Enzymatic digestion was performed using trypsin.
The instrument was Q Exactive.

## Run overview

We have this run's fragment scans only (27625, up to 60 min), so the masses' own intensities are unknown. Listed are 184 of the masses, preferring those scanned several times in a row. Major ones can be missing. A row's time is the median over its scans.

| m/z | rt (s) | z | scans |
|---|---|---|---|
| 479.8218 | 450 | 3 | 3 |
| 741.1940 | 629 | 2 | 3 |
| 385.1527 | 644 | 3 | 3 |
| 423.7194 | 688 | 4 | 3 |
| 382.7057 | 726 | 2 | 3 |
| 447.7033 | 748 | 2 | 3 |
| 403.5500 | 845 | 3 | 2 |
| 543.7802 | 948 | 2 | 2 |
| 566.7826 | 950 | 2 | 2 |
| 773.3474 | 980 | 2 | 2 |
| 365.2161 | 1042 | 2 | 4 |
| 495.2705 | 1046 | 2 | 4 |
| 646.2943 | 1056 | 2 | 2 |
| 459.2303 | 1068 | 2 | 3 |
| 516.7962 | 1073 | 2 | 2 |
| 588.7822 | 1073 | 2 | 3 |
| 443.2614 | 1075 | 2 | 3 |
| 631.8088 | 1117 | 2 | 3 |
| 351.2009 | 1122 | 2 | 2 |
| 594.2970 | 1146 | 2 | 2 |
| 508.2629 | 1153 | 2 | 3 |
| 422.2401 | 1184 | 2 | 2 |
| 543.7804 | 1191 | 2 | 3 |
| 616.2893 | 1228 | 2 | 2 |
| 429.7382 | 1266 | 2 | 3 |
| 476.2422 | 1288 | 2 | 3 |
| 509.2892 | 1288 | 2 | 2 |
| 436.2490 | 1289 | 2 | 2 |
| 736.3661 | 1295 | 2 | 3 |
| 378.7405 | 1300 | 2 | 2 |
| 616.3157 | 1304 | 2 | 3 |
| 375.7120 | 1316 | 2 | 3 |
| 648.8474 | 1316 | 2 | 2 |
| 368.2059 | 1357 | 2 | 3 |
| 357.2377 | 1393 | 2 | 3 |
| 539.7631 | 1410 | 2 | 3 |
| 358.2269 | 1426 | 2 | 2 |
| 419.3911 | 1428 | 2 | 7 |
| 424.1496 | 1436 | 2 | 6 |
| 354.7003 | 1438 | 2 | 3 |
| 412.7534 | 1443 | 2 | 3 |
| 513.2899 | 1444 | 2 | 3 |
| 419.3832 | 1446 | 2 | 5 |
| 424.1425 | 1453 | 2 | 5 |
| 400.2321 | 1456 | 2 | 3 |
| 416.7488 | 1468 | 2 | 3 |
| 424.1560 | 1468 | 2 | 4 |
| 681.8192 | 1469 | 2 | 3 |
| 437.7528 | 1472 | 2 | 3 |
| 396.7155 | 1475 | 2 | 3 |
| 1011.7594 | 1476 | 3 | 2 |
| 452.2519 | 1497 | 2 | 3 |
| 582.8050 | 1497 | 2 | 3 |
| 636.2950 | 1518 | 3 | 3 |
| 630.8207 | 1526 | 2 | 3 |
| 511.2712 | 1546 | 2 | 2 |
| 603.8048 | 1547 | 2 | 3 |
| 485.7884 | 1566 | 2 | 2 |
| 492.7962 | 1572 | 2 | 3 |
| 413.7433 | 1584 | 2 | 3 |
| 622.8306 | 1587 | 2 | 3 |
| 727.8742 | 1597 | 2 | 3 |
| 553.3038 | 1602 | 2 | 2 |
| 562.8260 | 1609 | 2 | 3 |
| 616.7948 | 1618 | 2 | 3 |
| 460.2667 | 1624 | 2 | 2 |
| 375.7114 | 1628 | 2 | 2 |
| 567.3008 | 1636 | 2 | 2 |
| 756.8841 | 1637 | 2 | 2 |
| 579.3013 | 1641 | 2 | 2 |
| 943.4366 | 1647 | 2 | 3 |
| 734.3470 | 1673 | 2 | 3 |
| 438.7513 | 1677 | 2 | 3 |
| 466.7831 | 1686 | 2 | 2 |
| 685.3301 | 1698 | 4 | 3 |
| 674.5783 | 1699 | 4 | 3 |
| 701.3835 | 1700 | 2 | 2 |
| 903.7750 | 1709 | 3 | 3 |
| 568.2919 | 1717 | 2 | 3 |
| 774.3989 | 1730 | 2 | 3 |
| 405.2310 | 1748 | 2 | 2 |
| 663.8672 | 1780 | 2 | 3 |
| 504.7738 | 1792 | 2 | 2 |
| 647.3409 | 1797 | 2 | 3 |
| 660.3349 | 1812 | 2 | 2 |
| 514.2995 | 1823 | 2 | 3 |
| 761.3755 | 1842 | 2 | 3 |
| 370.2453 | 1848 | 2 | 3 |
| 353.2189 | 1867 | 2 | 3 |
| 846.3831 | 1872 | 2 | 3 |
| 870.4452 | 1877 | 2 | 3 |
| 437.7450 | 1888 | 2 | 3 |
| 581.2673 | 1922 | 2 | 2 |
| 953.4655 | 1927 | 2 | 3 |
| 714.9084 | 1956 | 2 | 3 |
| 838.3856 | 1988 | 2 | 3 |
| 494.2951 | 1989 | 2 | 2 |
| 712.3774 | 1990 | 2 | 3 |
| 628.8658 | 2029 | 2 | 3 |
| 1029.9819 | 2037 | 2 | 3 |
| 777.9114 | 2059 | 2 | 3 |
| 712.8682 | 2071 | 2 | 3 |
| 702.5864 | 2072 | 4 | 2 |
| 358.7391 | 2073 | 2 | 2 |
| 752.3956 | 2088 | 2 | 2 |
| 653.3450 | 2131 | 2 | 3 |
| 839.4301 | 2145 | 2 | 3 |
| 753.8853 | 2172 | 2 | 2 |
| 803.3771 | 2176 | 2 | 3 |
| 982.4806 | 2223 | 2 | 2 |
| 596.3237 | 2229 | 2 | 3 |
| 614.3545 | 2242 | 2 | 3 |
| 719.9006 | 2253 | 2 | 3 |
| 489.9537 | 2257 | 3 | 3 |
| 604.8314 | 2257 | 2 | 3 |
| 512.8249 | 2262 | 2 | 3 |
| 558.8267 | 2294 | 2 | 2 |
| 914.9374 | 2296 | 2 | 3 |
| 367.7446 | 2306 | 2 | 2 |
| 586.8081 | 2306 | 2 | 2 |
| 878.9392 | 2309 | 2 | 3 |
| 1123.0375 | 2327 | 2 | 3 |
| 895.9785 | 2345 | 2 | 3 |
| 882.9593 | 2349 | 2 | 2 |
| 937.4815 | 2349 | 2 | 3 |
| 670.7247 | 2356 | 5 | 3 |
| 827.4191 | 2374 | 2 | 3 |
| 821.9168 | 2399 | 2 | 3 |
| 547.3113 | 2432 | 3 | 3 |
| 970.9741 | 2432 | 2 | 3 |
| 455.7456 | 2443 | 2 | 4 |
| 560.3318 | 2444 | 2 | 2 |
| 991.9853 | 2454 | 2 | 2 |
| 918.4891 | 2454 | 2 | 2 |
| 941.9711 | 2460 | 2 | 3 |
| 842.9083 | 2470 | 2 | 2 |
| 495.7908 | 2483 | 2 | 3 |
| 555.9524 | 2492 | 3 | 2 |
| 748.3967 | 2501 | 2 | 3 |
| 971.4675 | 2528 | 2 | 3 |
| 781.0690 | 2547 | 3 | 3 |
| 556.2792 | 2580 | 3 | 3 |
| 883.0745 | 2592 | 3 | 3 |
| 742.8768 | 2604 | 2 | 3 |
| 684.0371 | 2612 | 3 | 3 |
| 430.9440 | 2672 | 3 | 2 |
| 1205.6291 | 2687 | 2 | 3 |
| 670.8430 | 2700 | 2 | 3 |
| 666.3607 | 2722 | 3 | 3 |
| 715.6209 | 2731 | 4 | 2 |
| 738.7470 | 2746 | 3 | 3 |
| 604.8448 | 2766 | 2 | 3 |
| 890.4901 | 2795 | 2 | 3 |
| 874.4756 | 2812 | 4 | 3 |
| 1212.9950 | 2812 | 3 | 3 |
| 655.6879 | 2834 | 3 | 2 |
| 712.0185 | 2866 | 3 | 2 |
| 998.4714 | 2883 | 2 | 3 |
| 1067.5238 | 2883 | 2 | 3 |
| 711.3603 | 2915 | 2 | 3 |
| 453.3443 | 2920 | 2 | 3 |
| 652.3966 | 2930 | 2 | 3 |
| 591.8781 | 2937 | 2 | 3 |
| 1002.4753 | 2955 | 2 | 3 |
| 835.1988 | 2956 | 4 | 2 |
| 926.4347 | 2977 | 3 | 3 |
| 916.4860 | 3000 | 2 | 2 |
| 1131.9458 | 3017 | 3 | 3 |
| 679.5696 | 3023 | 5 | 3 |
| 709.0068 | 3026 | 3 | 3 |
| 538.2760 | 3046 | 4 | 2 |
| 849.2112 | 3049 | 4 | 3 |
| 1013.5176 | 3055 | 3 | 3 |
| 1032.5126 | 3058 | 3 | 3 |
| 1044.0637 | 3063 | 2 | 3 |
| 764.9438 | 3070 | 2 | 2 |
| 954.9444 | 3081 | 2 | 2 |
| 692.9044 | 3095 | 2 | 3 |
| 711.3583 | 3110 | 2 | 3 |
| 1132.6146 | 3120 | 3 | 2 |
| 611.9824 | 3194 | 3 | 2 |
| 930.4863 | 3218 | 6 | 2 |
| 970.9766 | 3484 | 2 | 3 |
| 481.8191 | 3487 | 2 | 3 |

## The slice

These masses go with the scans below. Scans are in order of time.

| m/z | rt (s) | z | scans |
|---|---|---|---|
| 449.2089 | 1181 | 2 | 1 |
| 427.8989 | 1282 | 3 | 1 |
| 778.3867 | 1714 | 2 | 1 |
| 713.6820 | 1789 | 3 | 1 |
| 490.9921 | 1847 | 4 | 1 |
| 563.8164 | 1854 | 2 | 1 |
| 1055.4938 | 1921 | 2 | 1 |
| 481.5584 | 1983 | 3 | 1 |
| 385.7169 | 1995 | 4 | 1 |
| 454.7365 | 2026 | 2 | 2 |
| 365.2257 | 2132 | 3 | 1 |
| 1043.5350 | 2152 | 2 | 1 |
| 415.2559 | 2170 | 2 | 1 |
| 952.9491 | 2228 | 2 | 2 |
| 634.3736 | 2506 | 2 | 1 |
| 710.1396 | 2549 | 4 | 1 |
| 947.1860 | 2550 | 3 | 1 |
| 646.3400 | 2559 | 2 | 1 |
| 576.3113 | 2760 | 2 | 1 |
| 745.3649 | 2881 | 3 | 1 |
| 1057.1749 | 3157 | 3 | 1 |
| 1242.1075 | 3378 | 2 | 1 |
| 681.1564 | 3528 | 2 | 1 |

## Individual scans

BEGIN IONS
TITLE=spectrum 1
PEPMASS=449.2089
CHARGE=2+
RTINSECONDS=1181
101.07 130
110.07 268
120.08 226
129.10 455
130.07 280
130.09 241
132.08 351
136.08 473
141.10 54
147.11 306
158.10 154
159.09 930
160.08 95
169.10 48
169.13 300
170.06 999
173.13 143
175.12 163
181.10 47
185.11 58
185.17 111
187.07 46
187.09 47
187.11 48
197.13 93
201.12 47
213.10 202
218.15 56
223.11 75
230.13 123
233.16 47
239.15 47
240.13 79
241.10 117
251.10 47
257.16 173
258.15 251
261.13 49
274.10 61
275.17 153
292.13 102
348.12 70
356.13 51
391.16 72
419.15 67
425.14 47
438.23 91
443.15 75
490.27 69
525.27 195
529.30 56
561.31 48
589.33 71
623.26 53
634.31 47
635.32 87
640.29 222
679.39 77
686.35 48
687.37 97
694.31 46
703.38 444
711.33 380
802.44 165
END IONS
Best match: WADSYQK, high
Labelled peaks:
m/z 147.11: y1
m/z 275.17: y2
m/z 438.23: y3
m/z 525.27: y4
m/z 640.29: y5
m/z 711.33: y6
m/z 129.10: y1-H2O
m/z 130.09: y1-NH3
m/z 257.16: y2-H2O
m/z 258.15: y2-NH3
m/z 230.13: a2
m/z 274.10: ADS internal
m/z 101.07: immonium Q
m/z 136.08: immonium Y
m/z 159.09: immonium W

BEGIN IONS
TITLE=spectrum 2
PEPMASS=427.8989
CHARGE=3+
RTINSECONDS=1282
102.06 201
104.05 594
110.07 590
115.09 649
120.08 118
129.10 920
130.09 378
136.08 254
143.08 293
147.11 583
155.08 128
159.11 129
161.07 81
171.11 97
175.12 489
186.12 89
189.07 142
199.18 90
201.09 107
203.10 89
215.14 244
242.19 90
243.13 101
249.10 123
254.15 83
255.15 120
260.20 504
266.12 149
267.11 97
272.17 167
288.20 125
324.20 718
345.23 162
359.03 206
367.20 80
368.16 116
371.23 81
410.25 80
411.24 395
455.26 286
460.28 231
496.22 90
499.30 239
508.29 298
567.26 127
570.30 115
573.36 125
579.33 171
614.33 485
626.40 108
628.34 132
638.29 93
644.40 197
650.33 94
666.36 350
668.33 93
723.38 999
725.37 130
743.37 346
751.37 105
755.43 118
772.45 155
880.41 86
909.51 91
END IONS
Best match: AATEHQALAELK, high
Labelled peaks:
m/z 147.11: y1
m/z 260.20: y2
m/z 460.28: y4
m/z 573.36: y5
m/z 644.40: y6
m/z 772.45: y7
m/z 909.51: y8
m/z 455.26: y8++
m/z 570.30: y10++
m/z 143.08: b2
m/z 638.29: b6
m/z 129.10: y1-H2O
m/z 130.09: y1-NH3
m/z 242.19: y2-H2O
m/z 371.23: y3-H2O
m/z 755.43: y7-NH3
m/z 115.09: a2
m/z 368.16: TEH internal
m/z 102.06: immonium E
m/z 110.07: immonium H

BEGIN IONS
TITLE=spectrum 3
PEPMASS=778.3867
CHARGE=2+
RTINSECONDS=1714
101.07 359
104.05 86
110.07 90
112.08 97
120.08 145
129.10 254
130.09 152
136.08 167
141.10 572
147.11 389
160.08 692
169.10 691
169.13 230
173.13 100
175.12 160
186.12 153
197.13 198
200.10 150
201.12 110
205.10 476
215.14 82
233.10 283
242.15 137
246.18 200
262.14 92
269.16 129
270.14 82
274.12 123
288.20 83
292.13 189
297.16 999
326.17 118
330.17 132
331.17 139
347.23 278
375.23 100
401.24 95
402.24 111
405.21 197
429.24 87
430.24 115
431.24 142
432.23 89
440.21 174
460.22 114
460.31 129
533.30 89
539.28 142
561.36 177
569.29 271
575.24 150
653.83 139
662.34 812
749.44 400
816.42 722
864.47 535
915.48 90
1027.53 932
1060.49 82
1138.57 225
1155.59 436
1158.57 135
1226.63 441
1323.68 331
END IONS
Best match: MTPAQYDSTTLTVK, high
Labelled peaks:
m/z 147.11: y1
m/z 246.18: y2
m/z 347.23: y3
m/z 460.31: y4
m/z 561.36: y5
m/z 749.44: y7
m/z 375.23: y7++
m/z 864.47: y8
m/z 1027.53: y9
m/z 1155.59: y10
m/z 1226.63: y11
m/z 1323.68: y12
m/z 662.34: y12++
m/z 233.10: b2
m/z 129.10: y1-H2O
m/z 130.09: y1-NH3
m/z 1138.57: y10-NH3
m/z 569.29: y10-H2O++
m/z 653.83: y12-NH3++
m/z 205.10: a2
m/z 141.10: PA-CO internal
m/z 169.10: PA internal
m/z 173.13: TV-CO internal
m/z 197.13: TL-H2O internal
m/z 200.10: AQ internal
m/z 201.12: TV internal
m/z 215.14: TL internal
m/z 270.14: TPA internal
m/z 292.13: QY internal
m/z 297.16: PAQ internal
m/z 460.22: PAQY internal
m/z 575.24: PAQYD internal
m/z 101.07: immonium Q
m/z 104.05: immonium M
m/z 136.08: immonium Y

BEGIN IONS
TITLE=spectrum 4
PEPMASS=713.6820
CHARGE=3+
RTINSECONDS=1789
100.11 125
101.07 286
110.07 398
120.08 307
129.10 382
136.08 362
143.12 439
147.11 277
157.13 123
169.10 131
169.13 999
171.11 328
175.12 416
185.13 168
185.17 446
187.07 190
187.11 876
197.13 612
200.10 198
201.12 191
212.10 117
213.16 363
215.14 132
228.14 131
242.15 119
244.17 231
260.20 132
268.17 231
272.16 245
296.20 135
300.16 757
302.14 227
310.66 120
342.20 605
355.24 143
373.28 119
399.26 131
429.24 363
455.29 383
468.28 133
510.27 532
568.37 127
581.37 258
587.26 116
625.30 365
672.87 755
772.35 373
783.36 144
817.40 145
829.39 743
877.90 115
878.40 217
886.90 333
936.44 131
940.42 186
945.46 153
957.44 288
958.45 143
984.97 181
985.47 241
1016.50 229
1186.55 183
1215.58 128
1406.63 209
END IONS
Best match: VAPVATGHGYTQQGFDTSFR, high
Labelled peaks:
m/z 175.12: y1
m/z 510.27: y4
m/z 625.30: y5
m/z 829.39: y7
m/z 957.44: y8
m/z 1186.55: y10
m/z 1406.63: y12
m/z 886.90: y16++
m/z 936.44: y17++
m/z 984.97: y18++
m/z 171.11: b2
m/z 268.17: b3
m/z 940.42: y8-NH3
m/z 877.90: y16-H2O++
m/z 878.40: y16-NH3++
m/z 143.12: a2
m/z 272.16: VAT internal
m/z 101.07: immonium Q
m/z 110.07: immonium H
m/z 120.08: immonium F
m/z 136.08: immonium Y
m/z 985.47: y18++ iso1

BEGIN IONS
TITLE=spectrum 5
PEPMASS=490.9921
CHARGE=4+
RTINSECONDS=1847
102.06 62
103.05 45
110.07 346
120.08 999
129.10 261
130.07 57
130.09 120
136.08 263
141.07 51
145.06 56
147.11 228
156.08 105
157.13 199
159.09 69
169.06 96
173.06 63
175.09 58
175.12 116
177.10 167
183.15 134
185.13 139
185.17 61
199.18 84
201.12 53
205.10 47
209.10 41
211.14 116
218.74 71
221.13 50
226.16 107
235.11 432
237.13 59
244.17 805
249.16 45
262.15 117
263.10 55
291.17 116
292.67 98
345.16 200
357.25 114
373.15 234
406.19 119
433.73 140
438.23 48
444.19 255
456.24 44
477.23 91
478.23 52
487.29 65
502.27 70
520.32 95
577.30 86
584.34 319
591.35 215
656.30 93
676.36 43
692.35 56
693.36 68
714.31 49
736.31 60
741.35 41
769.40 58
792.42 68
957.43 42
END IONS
Best match: LALVHFDAHTDTYAN(+0.98)GSK, fairly high
Labelled peaks:
m/z 147.11: y1
m/z 291.17: y3
m/z 406.19: y4
m/z 477.23: y5
m/z 741.35: y7
m/z 714.31: y13++
m/z 185.13: b2
m/z 129.10: y1-H2O
m/z 130.09: y1-NH3
m/z 157.13: a2
m/z 110.07: immonium H
m/z 120.08: immonium F
m/z 136.08: immonium Y

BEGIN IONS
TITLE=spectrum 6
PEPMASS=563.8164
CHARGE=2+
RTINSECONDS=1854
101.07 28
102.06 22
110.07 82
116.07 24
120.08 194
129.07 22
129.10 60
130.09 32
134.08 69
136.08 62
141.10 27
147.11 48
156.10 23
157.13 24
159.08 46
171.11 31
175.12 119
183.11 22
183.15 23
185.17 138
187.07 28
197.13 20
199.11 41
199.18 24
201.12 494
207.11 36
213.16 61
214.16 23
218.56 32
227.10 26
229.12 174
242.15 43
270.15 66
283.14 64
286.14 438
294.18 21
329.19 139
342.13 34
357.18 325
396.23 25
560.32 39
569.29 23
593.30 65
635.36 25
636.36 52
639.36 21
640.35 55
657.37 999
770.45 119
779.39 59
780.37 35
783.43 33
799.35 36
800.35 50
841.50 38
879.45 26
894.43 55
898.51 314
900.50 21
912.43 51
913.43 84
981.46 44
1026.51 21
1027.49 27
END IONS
Best match: DIGAIPGQLSR, high
Labelled peaks:
m/z 175.12: y1
m/z 560.32: y5
m/z 657.37: y6
m/z 329.19: y6++
m/z 770.45: y7
m/z 841.50: y8
m/z 898.51: y9
m/z 229.12: b2
m/z 286.14: b3
m/z 357.18: b4
m/z 639.36: y6-H2O
m/z 640.35: y6-NH3
m/z 201.12: a2
m/z 129.07: GA internal
m/z 171.11: IG internal
m/z 242.15: QL internal
m/z 283.14: PGQ internal
m/z 396.23: IPGQ internal
m/z 101.07: immonium Q

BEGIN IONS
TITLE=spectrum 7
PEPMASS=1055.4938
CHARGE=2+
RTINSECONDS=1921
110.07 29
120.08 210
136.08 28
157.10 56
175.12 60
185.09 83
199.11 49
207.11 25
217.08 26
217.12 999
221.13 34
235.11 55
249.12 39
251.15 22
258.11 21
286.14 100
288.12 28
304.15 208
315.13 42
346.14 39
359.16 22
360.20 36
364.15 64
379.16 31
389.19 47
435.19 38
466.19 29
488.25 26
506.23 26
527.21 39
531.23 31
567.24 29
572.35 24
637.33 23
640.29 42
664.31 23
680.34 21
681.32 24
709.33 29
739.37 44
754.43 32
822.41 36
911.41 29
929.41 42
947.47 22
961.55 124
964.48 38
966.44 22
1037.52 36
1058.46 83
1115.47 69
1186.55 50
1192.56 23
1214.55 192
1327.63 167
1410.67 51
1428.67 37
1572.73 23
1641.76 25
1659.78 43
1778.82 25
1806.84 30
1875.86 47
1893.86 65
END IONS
Best match: FTDAAGQTHEGVITSGSFSPT, high
Labelled peaks:
m/z 217.12: y2
m/z 304.15: y3
m/z 249.12: b2
m/z 364.15: b3
m/z 435.19: b4
m/z 506.23: b5
m/z 929.41: b9
m/z 1058.46: b10
m/z 1115.47: b11
m/z 1214.55: b12
m/z 1327.63: b13
m/z 1428.67: b14
m/z 1572.73: b16
m/z 1659.78: b17
m/z 1806.84: b18
m/z 1893.86: b19
m/z 199.11: y2-H2O
m/z 286.14: y3-H2O
m/z 346.14: b3-H2O
m/z 911.41: b9-H2O
m/z 1410.67: b14-H2O
m/z 1641.76: b17-H2O
m/z 1875.86: b19-H2O
m/z 221.13: a2
m/z 1186.55: a12
m/z 157.10: GV internal
m/z 185.09: SP internal
m/z 207.11: SF-CO internal
m/z 217.08: TD internal
m/z 235.11: SF internal
m/z 258.11: DAA internal
m/z 288.12: TDA internal
m/z 315.13: DAAG internal
m/z 359.16: TDAA internal
m/z 379.16: SGSF internal
m/z 110.07: immonium H
m/z 120.08: immonium F

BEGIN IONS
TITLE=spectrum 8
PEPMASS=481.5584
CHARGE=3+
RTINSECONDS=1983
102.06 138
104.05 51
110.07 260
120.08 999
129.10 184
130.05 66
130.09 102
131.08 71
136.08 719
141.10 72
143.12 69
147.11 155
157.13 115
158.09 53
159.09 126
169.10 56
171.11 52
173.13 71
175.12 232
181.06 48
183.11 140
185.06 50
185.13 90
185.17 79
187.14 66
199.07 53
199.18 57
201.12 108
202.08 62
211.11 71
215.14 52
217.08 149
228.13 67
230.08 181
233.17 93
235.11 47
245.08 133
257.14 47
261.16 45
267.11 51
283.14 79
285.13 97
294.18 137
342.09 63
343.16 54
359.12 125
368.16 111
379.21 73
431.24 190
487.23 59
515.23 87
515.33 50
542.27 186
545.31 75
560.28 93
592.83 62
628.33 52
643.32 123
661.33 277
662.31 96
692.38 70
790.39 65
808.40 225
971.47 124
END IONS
Best match: LNDEYFTEHFK, high
Labelled peaks:
m/z 147.11: y1
m/z 294.18: y2
m/z 431.24: y3
m/z 560.28: y4
m/z 661.33: y5
m/z 808.40: y6
m/z 971.47: y7
m/z 228.13: b2
m/z 343.16: b3
m/z 129.10: y1-H2O
m/z 130.09: y1-NH3
m/z 542.27: y4-H2O
m/z 643.32: y5-H2O
m/z 790.39: y6-H2O
m/z 211.11: b2-NH3
m/z 202.08: ND-CO internal
m/z 217.08: DE-CO internal
m/z 230.08: ND internal
m/z 245.08: DE internal
m/z 257.14: HF-CO internal
m/z 285.13: HF internal
m/z 359.12: NDE internal
m/z 368.16: TEH internal
m/z 515.23: FTEH internal
m/z 102.06: immonium E
m/z 110.07: immonium H
m/z 120.08: immonium F
m/z 136.08: immonium Y

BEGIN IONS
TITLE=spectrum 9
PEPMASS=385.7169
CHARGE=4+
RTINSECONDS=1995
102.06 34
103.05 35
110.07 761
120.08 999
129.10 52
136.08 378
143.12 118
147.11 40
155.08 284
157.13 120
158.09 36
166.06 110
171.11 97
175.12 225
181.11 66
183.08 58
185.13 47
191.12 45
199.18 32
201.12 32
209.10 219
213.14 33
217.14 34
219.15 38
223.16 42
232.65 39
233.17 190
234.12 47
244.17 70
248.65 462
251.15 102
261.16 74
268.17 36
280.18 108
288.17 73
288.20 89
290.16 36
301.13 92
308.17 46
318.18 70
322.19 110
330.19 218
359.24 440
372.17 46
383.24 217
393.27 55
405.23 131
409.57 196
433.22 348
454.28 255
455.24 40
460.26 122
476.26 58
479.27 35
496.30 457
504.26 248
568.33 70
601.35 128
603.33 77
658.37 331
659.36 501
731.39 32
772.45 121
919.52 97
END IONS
Best match: EAIHAVFLYHAIR, high
Labelled peaks:
m/z 175.12: y1
m/z 288.20: y2
m/z 359.24: y3
m/z 496.30: y4
m/z 248.65: y4++
m/z 659.36: y5
m/z 330.19: y5++
m/z 772.45: y6
m/z 919.52: y7
m/z 460.26: y7++
m/z 409.57: y10+++
m/z 158.09: y1-NH3
m/z 479.27: y4-NH3
m/z 183.08: b2-H2O
m/z 433.22: b4-H2O
m/z 504.26: b5-H2O
m/z 603.33: b6-H2O
m/z 102.06: a1
m/z 143.12: AV-CO internal
m/z 157.13: AI-CO internal
m/z 171.11: AV internal
m/z 181.11: HA-CO internal
m/z 185.13: AI internal
m/z 209.10: HA internal
m/z 223.16: IH-CO internal
m/z 233.17: FL-CO internal
m/z 251.15: IH internal
m/z 261.16: FL internal
m/z 301.13: YH internal
m/z 308.17: HAV internal
m/z 318.18: AVF internal
m/z 322.19: AIH internal
m/z 372.17: YHA internal
m/z 455.24: HAVF internal
m/z 110.07: immonium H
m/z 120.08: immonium F
m/z 136.08: immonium Y

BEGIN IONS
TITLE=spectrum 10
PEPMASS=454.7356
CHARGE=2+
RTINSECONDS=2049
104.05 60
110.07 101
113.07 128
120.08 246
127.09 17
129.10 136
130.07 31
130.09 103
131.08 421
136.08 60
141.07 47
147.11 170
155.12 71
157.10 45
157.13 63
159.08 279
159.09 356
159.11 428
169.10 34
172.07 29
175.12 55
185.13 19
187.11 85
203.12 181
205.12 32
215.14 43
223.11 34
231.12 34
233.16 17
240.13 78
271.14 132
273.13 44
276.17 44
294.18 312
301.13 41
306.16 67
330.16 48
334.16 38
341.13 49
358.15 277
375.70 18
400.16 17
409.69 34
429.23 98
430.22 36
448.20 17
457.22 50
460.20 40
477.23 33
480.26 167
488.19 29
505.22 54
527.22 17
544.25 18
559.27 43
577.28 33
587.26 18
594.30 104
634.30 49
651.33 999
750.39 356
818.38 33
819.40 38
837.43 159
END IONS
Best match: ASVGNWFK, high
Labelled peaks:
m/z 147.11: y1
m/z 294.18: y2
m/z 480.26: y3
m/z 594.30: y4
m/z 651.33: y5
m/z 750.39: y6
m/z 375.70: y6++
m/z 837.43: y7
m/z 159.08: b2
m/z 129.10: y1-H2O
m/z 130.09: y1-NH3
m/z 276.17: y2-H2O
m/z 577.28: y4-NH3
m/z 634.30: y5-NH3
m/z 141.07: b2-H2O
m/z 240.13: b3-H2O
m/z 131.08: a2
m/z 157.10: VG internal
m/z 159.11: SV-CO internal
m/z 169.10: SV-H2O internal
m/z 172.07: GN internal
m/z 187.11: SV internal
m/z 271.14: VGN internal
m/z 273.13: NW-CO internal
m/z 301.13: NW internal
m/z 306.16: WF-CO internal
m/z 334.16: WF internal
m/z 358.15: GNW internal
m/z 448.20: NWF internal
m/z 457.22: VGNW internal
m/z 505.22: GNWF internal
m/z 120.08: immonium F
m/z 159.09: immonium W

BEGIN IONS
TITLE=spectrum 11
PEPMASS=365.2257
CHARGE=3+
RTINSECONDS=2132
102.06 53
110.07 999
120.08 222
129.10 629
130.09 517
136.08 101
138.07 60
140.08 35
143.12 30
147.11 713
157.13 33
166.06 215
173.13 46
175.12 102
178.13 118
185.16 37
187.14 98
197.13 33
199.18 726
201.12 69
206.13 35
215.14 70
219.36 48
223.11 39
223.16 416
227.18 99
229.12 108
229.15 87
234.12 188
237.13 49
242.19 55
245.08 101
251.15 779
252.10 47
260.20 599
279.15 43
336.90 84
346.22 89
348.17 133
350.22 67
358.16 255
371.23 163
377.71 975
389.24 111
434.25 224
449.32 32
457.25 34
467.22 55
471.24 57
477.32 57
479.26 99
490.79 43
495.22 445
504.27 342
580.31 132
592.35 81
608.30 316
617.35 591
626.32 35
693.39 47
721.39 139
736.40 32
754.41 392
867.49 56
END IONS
Best match: LLLHIDELK, high
Labelled peaks:
m/z 147.11: y1
m/z 260.20: y2
m/z 389.24: y3
m/z 504.27: y4
m/z 617.35: y5
m/z 754.41: y6
m/z 377.71: y6++
m/z 867.49: y7
m/z 434.25: y7++
m/z 490.79: y8++
m/z 227.18: b2
m/z 477.32: b4
m/z 129.10: y1-H2O
m/z 130.09: y1-NH3
m/z 242.19: y2-H2O
m/z 371.23: y3-H2O
m/z 736.40: y6-H2O
m/z 199.18: a2
m/z 449.32: a4
m/z 201.12: ID-CO internal
m/z 223.16: LH-CO internal
m/z 229.12: ID internal
m/z 245.08: DE internal
m/z 251.15: LH internal
m/z 358.16: IDE internal
m/z 471.24: IDEL internal
m/z 479.26: LHID internal
m/z 495.22: HIDE internal
m/z 102.06: immonium E
m/z 110.07: immonium H

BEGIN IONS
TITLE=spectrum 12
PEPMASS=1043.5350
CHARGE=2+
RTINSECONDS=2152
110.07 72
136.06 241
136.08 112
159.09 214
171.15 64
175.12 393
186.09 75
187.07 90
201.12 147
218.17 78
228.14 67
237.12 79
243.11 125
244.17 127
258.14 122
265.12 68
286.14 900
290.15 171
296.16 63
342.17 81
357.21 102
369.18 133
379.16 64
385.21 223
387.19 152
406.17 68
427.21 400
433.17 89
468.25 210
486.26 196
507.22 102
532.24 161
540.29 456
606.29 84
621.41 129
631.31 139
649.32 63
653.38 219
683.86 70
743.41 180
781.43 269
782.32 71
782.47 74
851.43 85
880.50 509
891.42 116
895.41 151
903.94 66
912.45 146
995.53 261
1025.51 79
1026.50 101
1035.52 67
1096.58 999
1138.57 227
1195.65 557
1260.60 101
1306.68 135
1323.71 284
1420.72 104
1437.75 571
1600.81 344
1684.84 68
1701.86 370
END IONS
Best match: ADVVTYNQVTDVQILHDR, high
Labelled peaks:
m/z 175.12: y1
m/z 290.15: y2
m/z 427.21: y3
m/z 540.29: y4
m/z 653.38: y5
m/z 781.43: y6
m/z 880.50: y7
m/z 995.53: y8
m/z 1096.58: y9
m/z 1195.65: y10
m/z 1323.71: y11
m/z 1437.75: y12
m/z 1600.81: y13
m/z 1701.86: y14
m/z 851.43: y14++
m/z 187.07: b2
m/z 286.14: b3
m/z 385.21: b4
m/z 486.26: b5
m/z 649.32: b6
m/z 891.42: b8
m/z 1306.68: y11-NH3
m/z 1420.72: y12-NH3
m/z 1684.84: y14-NH3
m/z 468.25: b5-H2O
m/z 631.31: b6-H2O
m/z 258.14: a3
m/z 357.21: a4
m/z 201.12: VT internal
m/z 228.14: QV internal
m/z 237.12: TY-CO internal
m/z 243.11: NQ internal
m/z 265.12: TY internal
m/z 379.16: TYN internal
m/z 406.17: YNQ internal
m/z 507.22: TYNQ internal
m/z 110.07: immonium H
m/z 136.08: immonium Y

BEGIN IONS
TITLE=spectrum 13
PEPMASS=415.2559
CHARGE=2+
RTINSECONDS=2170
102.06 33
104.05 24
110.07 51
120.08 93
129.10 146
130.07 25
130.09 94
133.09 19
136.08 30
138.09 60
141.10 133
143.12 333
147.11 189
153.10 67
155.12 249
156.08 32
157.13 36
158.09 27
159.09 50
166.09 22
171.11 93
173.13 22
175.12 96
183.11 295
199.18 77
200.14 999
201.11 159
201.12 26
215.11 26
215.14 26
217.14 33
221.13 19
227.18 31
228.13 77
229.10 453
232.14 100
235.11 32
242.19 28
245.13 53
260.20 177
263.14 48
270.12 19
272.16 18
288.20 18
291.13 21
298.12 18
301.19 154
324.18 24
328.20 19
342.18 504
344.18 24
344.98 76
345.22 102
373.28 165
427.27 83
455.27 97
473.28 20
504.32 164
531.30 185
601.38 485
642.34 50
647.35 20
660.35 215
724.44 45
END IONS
Best match: NLPMLLK via the M+1 peak, high
Labelled peaks:
m/z 147.11: y1
m/z 260.20: y2
m/z 373.28: y3
m/z 504.32: y4
m/z 601.38: y5
m/z 301.19: y5++
m/z 228.13: b2
m/z 129.10: y1-H2O
m/z 130.09: y1-NH3
m/z 242.19: y2-H2O
m/z 200.14: a2
m/z 342.18: LPM internal
m/z 455.27: LPML internal
m/z 104.05: immonium M

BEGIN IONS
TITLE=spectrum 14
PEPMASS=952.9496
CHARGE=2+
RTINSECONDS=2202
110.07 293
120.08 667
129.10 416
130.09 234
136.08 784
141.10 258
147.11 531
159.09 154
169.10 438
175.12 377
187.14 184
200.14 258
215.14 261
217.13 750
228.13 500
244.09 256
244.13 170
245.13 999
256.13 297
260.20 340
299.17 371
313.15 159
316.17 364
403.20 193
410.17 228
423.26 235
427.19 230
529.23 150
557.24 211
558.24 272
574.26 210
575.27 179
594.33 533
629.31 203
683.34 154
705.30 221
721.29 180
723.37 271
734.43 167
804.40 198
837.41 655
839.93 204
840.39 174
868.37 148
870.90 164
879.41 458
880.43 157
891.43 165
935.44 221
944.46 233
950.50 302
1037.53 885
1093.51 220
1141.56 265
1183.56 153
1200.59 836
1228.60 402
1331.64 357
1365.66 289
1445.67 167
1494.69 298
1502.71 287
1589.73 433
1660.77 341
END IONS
Best match: FPASGNMYSINEGNYIK, high
Labelled peaks:
m/z 147.11: y1
m/z 260.20: y2
m/z 423.26: y3
m/z 594.33: y5
m/z 723.37: y6
m/z 837.41: y7
m/z 950.50: y8
m/z 1037.53: y9
m/z 1200.59: y10
m/z 1331.64: y11
m/z 1445.67: y12
m/z 1502.71: y13
m/z 1589.73: y14
m/z 1660.77: y15
m/z 879.41: y16++
m/z 245.13: b2
m/z 316.17: b3
m/z 403.20: b4
m/z 574.26: b6
m/z 705.30: b7
m/z 868.37: b8
m/z 129.10: y1-H2O
m/z 130.09: y1-NH3
m/z 1183.56: y10-NH3
m/z 870.90: y16-NH3++
m/z 557.24: b6-NH3
m/z 217.13: a2
m/z 141.10: PA-CO internal
m/z 169.10: PA internal
m/z 200.14: IN-CO internal
m/z 228.13: IN internal
m/z 244.09: NE internal
m/z 256.13: PAS internal
m/z 313.15: PASG internal
m/z 427.19: PASGN internal
m/z 558.24: PASGNM internal
m/z 120.08: immonium F
m/z 136.08: immonium Y

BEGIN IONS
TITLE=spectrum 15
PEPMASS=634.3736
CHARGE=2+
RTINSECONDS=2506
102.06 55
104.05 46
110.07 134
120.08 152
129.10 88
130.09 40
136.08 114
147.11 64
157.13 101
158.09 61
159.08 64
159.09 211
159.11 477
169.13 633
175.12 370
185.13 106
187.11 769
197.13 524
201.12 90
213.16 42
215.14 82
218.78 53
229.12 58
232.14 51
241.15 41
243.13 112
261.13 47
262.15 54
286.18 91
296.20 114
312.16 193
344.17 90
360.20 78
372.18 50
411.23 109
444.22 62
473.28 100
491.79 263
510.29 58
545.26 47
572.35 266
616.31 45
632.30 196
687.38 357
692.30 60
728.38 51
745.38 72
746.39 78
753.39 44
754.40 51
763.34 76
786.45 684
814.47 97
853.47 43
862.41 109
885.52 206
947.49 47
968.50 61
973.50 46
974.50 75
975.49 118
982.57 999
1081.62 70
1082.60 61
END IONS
Best match: SVVPVVDVLQGR, high
Labelled peaks:
m/z 175.12: y1
m/z 232.14: y2
m/z 360.20: y3
m/z 473.28: y4
m/z 572.35: y5
m/z 687.38: y6
m/z 786.45: y7
m/z 885.52: y8
m/z 982.57: y9
m/z 491.79: y9++
m/z 187.11: b2
m/z 286.18: b3
m/z 158.09: y1-NH3
m/z 159.11: a2
m/z 169.13: VP-CO internal
m/z 197.13: VP internal
m/z 213.16: VL internal
m/z 296.20: VVP internal
m/z 411.23: PVVD internal
m/z 510.29: PVVDV internal

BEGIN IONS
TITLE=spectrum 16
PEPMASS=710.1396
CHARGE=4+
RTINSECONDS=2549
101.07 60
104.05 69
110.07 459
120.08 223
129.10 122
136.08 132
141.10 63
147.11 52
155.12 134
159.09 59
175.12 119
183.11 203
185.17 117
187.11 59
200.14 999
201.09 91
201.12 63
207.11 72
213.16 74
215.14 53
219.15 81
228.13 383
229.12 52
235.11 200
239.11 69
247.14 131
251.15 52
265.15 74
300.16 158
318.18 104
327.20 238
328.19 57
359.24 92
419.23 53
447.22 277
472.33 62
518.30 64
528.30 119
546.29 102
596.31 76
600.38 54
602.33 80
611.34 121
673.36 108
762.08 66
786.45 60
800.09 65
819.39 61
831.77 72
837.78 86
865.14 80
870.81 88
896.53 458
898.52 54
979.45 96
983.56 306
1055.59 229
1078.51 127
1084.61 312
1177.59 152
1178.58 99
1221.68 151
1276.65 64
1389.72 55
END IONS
Best match: NLVLDVDHNDAVVVIHTSPGAAQLIAR, fairly high
Labelled peaks:
m/z 175.12: y1
m/z 359.24: y3
m/z 472.33: y4
m/z 600.38: y5
m/z 896.53: y9
m/z 983.56: y10
m/z 1084.61: y11
m/z 1221.68: y12
m/z 611.34: y12++
m/z 800.09: y23+++
m/z 837.78: y24+++
m/z 870.81: y25+++
m/z 228.13: b2
m/z 327.20: b3
m/z 602.33: y12-H2O++
m/z 200.14: a2
m/z 185.17: LV-CO internal
m/z 201.12: LD-CO internal
m/z 213.16: LV internal
m/z 229.12: LD internal
m/z 239.11: HT internal
m/z 251.15: IH internal
m/z 328.19: VLD internal
m/z 101.07: immonium Q
m/z 110.07: immonium H

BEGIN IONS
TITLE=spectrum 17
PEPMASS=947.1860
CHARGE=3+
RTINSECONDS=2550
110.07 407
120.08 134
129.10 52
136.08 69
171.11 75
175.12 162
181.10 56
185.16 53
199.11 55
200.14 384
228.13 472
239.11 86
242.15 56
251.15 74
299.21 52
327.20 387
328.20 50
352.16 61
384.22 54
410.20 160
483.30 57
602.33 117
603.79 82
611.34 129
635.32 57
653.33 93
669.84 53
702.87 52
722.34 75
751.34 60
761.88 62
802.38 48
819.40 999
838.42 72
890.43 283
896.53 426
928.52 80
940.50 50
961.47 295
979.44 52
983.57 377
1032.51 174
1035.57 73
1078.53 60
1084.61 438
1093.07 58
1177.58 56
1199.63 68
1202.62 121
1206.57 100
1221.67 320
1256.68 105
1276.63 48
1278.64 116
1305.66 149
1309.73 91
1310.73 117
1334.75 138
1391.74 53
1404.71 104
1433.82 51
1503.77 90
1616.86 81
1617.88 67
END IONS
Best match: NLVLDVDHNDAVVVIHTSPGAAQLIAR via the M+2 peak, fairly high
Labelled peaks:
m/z 175.12: y1
m/z 896.53: y9
m/z 983.57: y10
m/z 1084.61: y11
m/z 1221.67: y12
m/z 611.34: y12++
m/z 1334.75: y13
m/z 1433.82: y14
m/z 1199.63: y23++
m/z 228.13: b2
m/z 327.20: b3
m/z 1206.57: b11
m/z 603.79: b11++
m/z 653.33: b12++
m/z 1404.71: b13
m/z 702.87: b13++
m/z 1503.77: b14
m/z 1616.86: b15
m/z 602.33: y12-H2O++
m/z 200.14: a2
m/z 299.21: a3
m/z 940.50: precursor-H2O+++
m/z 171.11: AV internal
m/z 239.11: HT internal
m/z 242.15: QL internal
m/z 251.15: IH internal
m/z 352.16: VDH internal
m/z 384.22: AAQL internal
m/z 110.07: immonium H

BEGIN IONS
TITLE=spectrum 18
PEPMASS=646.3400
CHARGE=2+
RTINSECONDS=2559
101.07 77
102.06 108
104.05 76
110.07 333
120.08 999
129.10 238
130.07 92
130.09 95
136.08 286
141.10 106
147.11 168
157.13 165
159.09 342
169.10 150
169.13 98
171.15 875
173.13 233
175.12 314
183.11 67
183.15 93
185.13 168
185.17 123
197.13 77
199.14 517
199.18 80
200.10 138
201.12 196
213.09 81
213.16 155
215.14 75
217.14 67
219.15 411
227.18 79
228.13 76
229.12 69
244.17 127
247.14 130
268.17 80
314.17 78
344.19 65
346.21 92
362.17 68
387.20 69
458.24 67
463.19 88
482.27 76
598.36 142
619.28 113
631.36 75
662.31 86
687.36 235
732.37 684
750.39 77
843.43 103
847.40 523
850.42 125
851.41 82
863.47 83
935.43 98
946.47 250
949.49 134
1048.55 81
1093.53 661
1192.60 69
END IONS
Best match: VVFVDLRPDTM, high
Labelled peaks:
m/z 463.19: y4
m/z 619.28: y5
m/z 732.37: y6
m/z 847.40: y7
m/z 946.47: y8
m/z 1093.53: y9
m/z 1192.60: y10
m/z 199.14: b2
m/z 346.21: b3
m/z 171.15: a2
m/z 201.12: DL-CO internal
m/z 213.09: PD internal
m/z 219.15: VF-CO internal
m/z 229.12: DL internal
m/z 247.14: VF internal
m/z 362.17: FVD internal
m/z 482.27: DLRP internal
m/z 104.05: immonium M
m/z 120.08: immonium F

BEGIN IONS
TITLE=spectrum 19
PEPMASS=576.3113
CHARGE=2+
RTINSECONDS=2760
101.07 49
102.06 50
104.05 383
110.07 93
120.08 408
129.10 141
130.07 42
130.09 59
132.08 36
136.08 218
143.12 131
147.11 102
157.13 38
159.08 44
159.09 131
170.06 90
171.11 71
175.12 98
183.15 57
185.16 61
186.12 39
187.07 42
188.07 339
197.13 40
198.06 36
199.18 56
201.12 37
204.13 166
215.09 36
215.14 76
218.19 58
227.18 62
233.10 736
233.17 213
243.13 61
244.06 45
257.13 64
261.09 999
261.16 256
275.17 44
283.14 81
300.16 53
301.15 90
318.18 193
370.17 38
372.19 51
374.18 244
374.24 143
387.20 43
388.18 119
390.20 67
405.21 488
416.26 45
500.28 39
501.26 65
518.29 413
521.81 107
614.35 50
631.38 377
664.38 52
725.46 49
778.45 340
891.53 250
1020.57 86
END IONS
Best match: MELFLLSNGK, high
Labelled peaks:
m/z 147.11: y1
m/z 204.13: y2
m/z 318.18: y3
m/z 405.21: y4
m/z 518.29: y5
m/z 631.38: y6
m/z 778.45: y7
m/z 891.53: y8
m/z 1020.57: y9
m/z 261.09: b2
m/z 374.18: b3
m/z 129.10: y1-H2O
m/z 130.09: y1-NH3
m/z 186.12: y2-H2O
m/z 301.15: y3-NH3
m/z 387.20: y4-H2O
m/z 388.18: y4-NH3
m/z 500.28: y5-H2O
m/z 501.26: y5-NH3
m/z 614.35: y6-NH3
m/z 233.10: a2
m/z 199.18: LL-CO internal
m/z 201.12: LS internal
m/z 215.14: EL-CO internal
m/z 227.18: LL internal
m/z 233.17: LF-CO internal
m/z 243.13: EL internal
m/z 261.16: LF internal
m/z 372.19: LSNG internal
m/z 374.24: LFL internal
m/z 390.20: ELF internal
m/z 102.06: immonium E
m/z 104.05: immonium M
m/z 120.08: immonium F

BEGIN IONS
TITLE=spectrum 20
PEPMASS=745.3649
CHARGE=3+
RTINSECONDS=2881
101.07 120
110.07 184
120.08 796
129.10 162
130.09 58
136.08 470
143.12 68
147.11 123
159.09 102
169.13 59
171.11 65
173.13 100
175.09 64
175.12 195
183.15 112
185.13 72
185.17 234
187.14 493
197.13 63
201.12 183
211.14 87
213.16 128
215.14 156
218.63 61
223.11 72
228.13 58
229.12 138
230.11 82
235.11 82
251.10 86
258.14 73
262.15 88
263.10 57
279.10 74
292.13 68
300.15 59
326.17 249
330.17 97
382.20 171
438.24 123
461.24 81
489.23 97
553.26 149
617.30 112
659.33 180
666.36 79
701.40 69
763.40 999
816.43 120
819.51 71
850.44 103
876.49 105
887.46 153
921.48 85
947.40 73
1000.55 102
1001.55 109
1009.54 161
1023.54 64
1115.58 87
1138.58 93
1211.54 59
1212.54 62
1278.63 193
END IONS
Best match: ISYSGDTASTIDFIPLDYQK, fairly high
Labelled peaks:
m/z 147.11: y1
m/z 438.24: y3
m/z 553.26: y4
m/z 763.40: y6
m/z 382.20: y6++
m/z 876.49: y7
m/z 1023.54: y8
m/z 1138.58: y9
m/z 201.12: b2
m/z 1211.54: b12
m/z 129.10: y1-H2O
m/z 130.09: y1-NH3
m/z 258.14: y2-NH3
m/z 173.13: a2
m/z 326.17: PLD internal
m/z 330.17: TID internal
m/z 489.23: PLDY internal
m/z 617.30: PLDYQ internal
m/z 101.07: immonium Q
m/z 120.08: immonium F
m/z 136.08: immonium Y
m/z 1212.54: b12 iso1

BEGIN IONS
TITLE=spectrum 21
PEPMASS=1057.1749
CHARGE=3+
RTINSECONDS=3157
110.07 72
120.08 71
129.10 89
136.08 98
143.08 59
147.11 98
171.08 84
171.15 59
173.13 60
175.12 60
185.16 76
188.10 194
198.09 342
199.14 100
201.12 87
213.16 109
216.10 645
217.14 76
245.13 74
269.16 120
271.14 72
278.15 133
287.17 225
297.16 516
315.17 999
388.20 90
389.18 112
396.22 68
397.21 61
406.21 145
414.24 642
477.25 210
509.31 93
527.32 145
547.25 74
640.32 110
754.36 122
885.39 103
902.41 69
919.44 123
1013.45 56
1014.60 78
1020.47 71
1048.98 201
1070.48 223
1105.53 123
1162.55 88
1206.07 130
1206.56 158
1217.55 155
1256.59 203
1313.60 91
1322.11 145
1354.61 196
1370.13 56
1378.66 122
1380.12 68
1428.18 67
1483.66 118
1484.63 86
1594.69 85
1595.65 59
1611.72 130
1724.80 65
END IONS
Best match: NTVVIMTSNLGSDLIQEHFGQMNYAQMK, high
Labelled peaks:
m/z 147.11: y1
m/z 278.15: y2
m/z 406.21: y3
m/z 477.25: y4
m/z 640.32: y5
m/z 754.36: y6
m/z 885.39: y7
m/z 1013.45: y8
m/z 1070.48: y9
m/z 1217.55: y10
m/z 1354.61: y11
m/z 1483.66: y12
m/z 1611.72: y13
m/z 1724.80: y14
m/z 919.44: y15++
m/z 1020.47: y17++
m/z 1048.98: y18++
m/z 1105.53: y19++
m/z 1162.55: y20++
m/z 1206.07: y21++
m/z 1256.59: y22++
m/z 1322.11: y23++
m/z 1378.66: y24++
m/z 1428.18: y25++
m/z 216.10: b2
m/z 315.17: b3
m/z 414.24: b4
m/z 527.32: b5
m/z 129.10: y1-H2O
m/z 388.20: y3-H2O
m/z 389.18: y3-NH3
m/z 1594.69: y13-NH3
m/z 1313.60: y23-NH3++
m/z 1370.13: y24-NH3++
m/z 198.09: b2-H2O
m/z 297.16: b3-H2O
m/z 396.22: b4-H2O
m/z 397.21: b4-NH3
m/z 509.31: b5-H2O
m/z 188.10: a2
m/z 287.17: a3
m/z 171.15: VV-CO internal
m/z 173.13: TV-CO internal
m/z 185.16: VI-CO internal
m/z 199.14: VV internal
m/z 201.12: TV internal
m/z 213.16: VI internal
m/z 217.14: IM-CO internal
m/z 245.13: IM internal
m/z 110.07: immonium H
m/z 120.08: immonium F
m/z 136.08: immonium Y

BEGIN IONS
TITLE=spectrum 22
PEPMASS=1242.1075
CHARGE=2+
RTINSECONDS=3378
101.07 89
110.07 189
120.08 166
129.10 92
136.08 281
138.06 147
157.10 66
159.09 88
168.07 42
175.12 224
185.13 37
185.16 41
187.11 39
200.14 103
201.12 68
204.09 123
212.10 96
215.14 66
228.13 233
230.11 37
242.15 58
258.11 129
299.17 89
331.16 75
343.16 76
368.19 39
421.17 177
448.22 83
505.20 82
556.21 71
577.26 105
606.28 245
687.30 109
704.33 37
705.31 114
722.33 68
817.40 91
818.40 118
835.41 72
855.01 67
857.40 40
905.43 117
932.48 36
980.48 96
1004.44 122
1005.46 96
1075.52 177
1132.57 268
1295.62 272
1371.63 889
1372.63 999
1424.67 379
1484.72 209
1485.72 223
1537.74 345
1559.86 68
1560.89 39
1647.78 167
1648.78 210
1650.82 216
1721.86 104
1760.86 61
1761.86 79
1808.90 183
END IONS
Best match: QEYTSLLYIPAQAPWDMWNR via the M+1 peak, high
Labelled peaks:
m/z 175.12: y1
m/z 606.28: y4
m/z 1004.44: y7
m/z 1371.63: y11
m/z 1484.72: y12
m/z 1647.78: y13
m/z 1760.86: y14
m/z 258.11: b2
m/z 421.17: b3
m/z 722.33: b6
m/z 835.41: b7
m/z 1761.86: b15
m/z 505.20: b4-NH3
m/z 704.33: b6-H2O
m/z 705.31: b6-NH3
m/z 817.40: b7-H2O
m/z 818.40: b7-NH3
m/z 980.48: b8-H2O
m/z 101.07: a1
m/z 230.11: a2
m/z 368.19: PAQA internal
m/z 136.08: immonium Y
m/z 159.09: immonium W
m/z 1372.63: y11 iso1
m/z 1485.72: y12 iso1
m/z 1648.78: y13 iso1

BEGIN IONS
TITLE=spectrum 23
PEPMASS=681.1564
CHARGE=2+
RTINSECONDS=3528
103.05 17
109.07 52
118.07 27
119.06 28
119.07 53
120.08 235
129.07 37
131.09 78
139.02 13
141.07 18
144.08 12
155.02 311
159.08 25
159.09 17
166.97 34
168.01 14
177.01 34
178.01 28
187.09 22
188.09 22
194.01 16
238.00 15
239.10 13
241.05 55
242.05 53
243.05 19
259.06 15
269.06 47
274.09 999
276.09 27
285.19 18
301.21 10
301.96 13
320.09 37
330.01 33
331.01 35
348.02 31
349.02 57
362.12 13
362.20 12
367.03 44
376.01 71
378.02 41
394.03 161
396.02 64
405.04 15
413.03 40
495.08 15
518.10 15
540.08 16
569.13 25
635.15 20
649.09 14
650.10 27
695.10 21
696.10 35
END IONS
Best match: not identified

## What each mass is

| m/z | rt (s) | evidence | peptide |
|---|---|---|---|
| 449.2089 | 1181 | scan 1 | WADSYQK |
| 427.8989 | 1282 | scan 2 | AATEHQALAELK |
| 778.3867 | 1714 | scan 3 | MTPAQYDSTTLTVK |
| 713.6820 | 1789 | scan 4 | VAPVATGHGYTQQGFDTSFR |
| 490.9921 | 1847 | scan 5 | LALVHFDAHTDTYAN(+0.98)GSK |
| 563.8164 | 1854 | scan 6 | DIGAIPGQLSR |
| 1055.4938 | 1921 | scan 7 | FTDAAGQTHEGVITSGSFSPT |
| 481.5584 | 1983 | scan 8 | LNDEYFTEHFK |
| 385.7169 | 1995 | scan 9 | EAIHAVFLYHAIR |
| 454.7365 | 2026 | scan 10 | ASVGNWFK |
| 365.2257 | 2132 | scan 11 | LLLHIDELK |
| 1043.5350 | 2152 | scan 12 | ADVVTYNQVTDVQILHDR |
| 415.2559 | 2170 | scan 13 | NLPMLLK via the M+1 peak |
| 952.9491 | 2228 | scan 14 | FPASGNMYSINEGNYIK |
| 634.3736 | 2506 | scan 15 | SVVPVVDVLQGR |
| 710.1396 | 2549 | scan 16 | NLVLDVDHNDAVVVIHTSPGAAQLIAR |
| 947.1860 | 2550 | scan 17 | NLVLDVDHNDAVVVIHTSPGAAQLIAR via the M+2 peak |
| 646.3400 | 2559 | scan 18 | VVFVDLRPDTM |
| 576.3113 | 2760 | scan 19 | MELFLLSNGK |
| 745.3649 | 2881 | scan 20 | ISYSGDTASTIDFIPLDYQK |
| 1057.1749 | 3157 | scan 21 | NTVVIMTSNLGSDLIQEHFGQMNYAQMK |
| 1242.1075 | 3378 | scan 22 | QEYTSLLYIPAQAPWDMWNR via the M+1 peak |
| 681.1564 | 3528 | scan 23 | unassigned |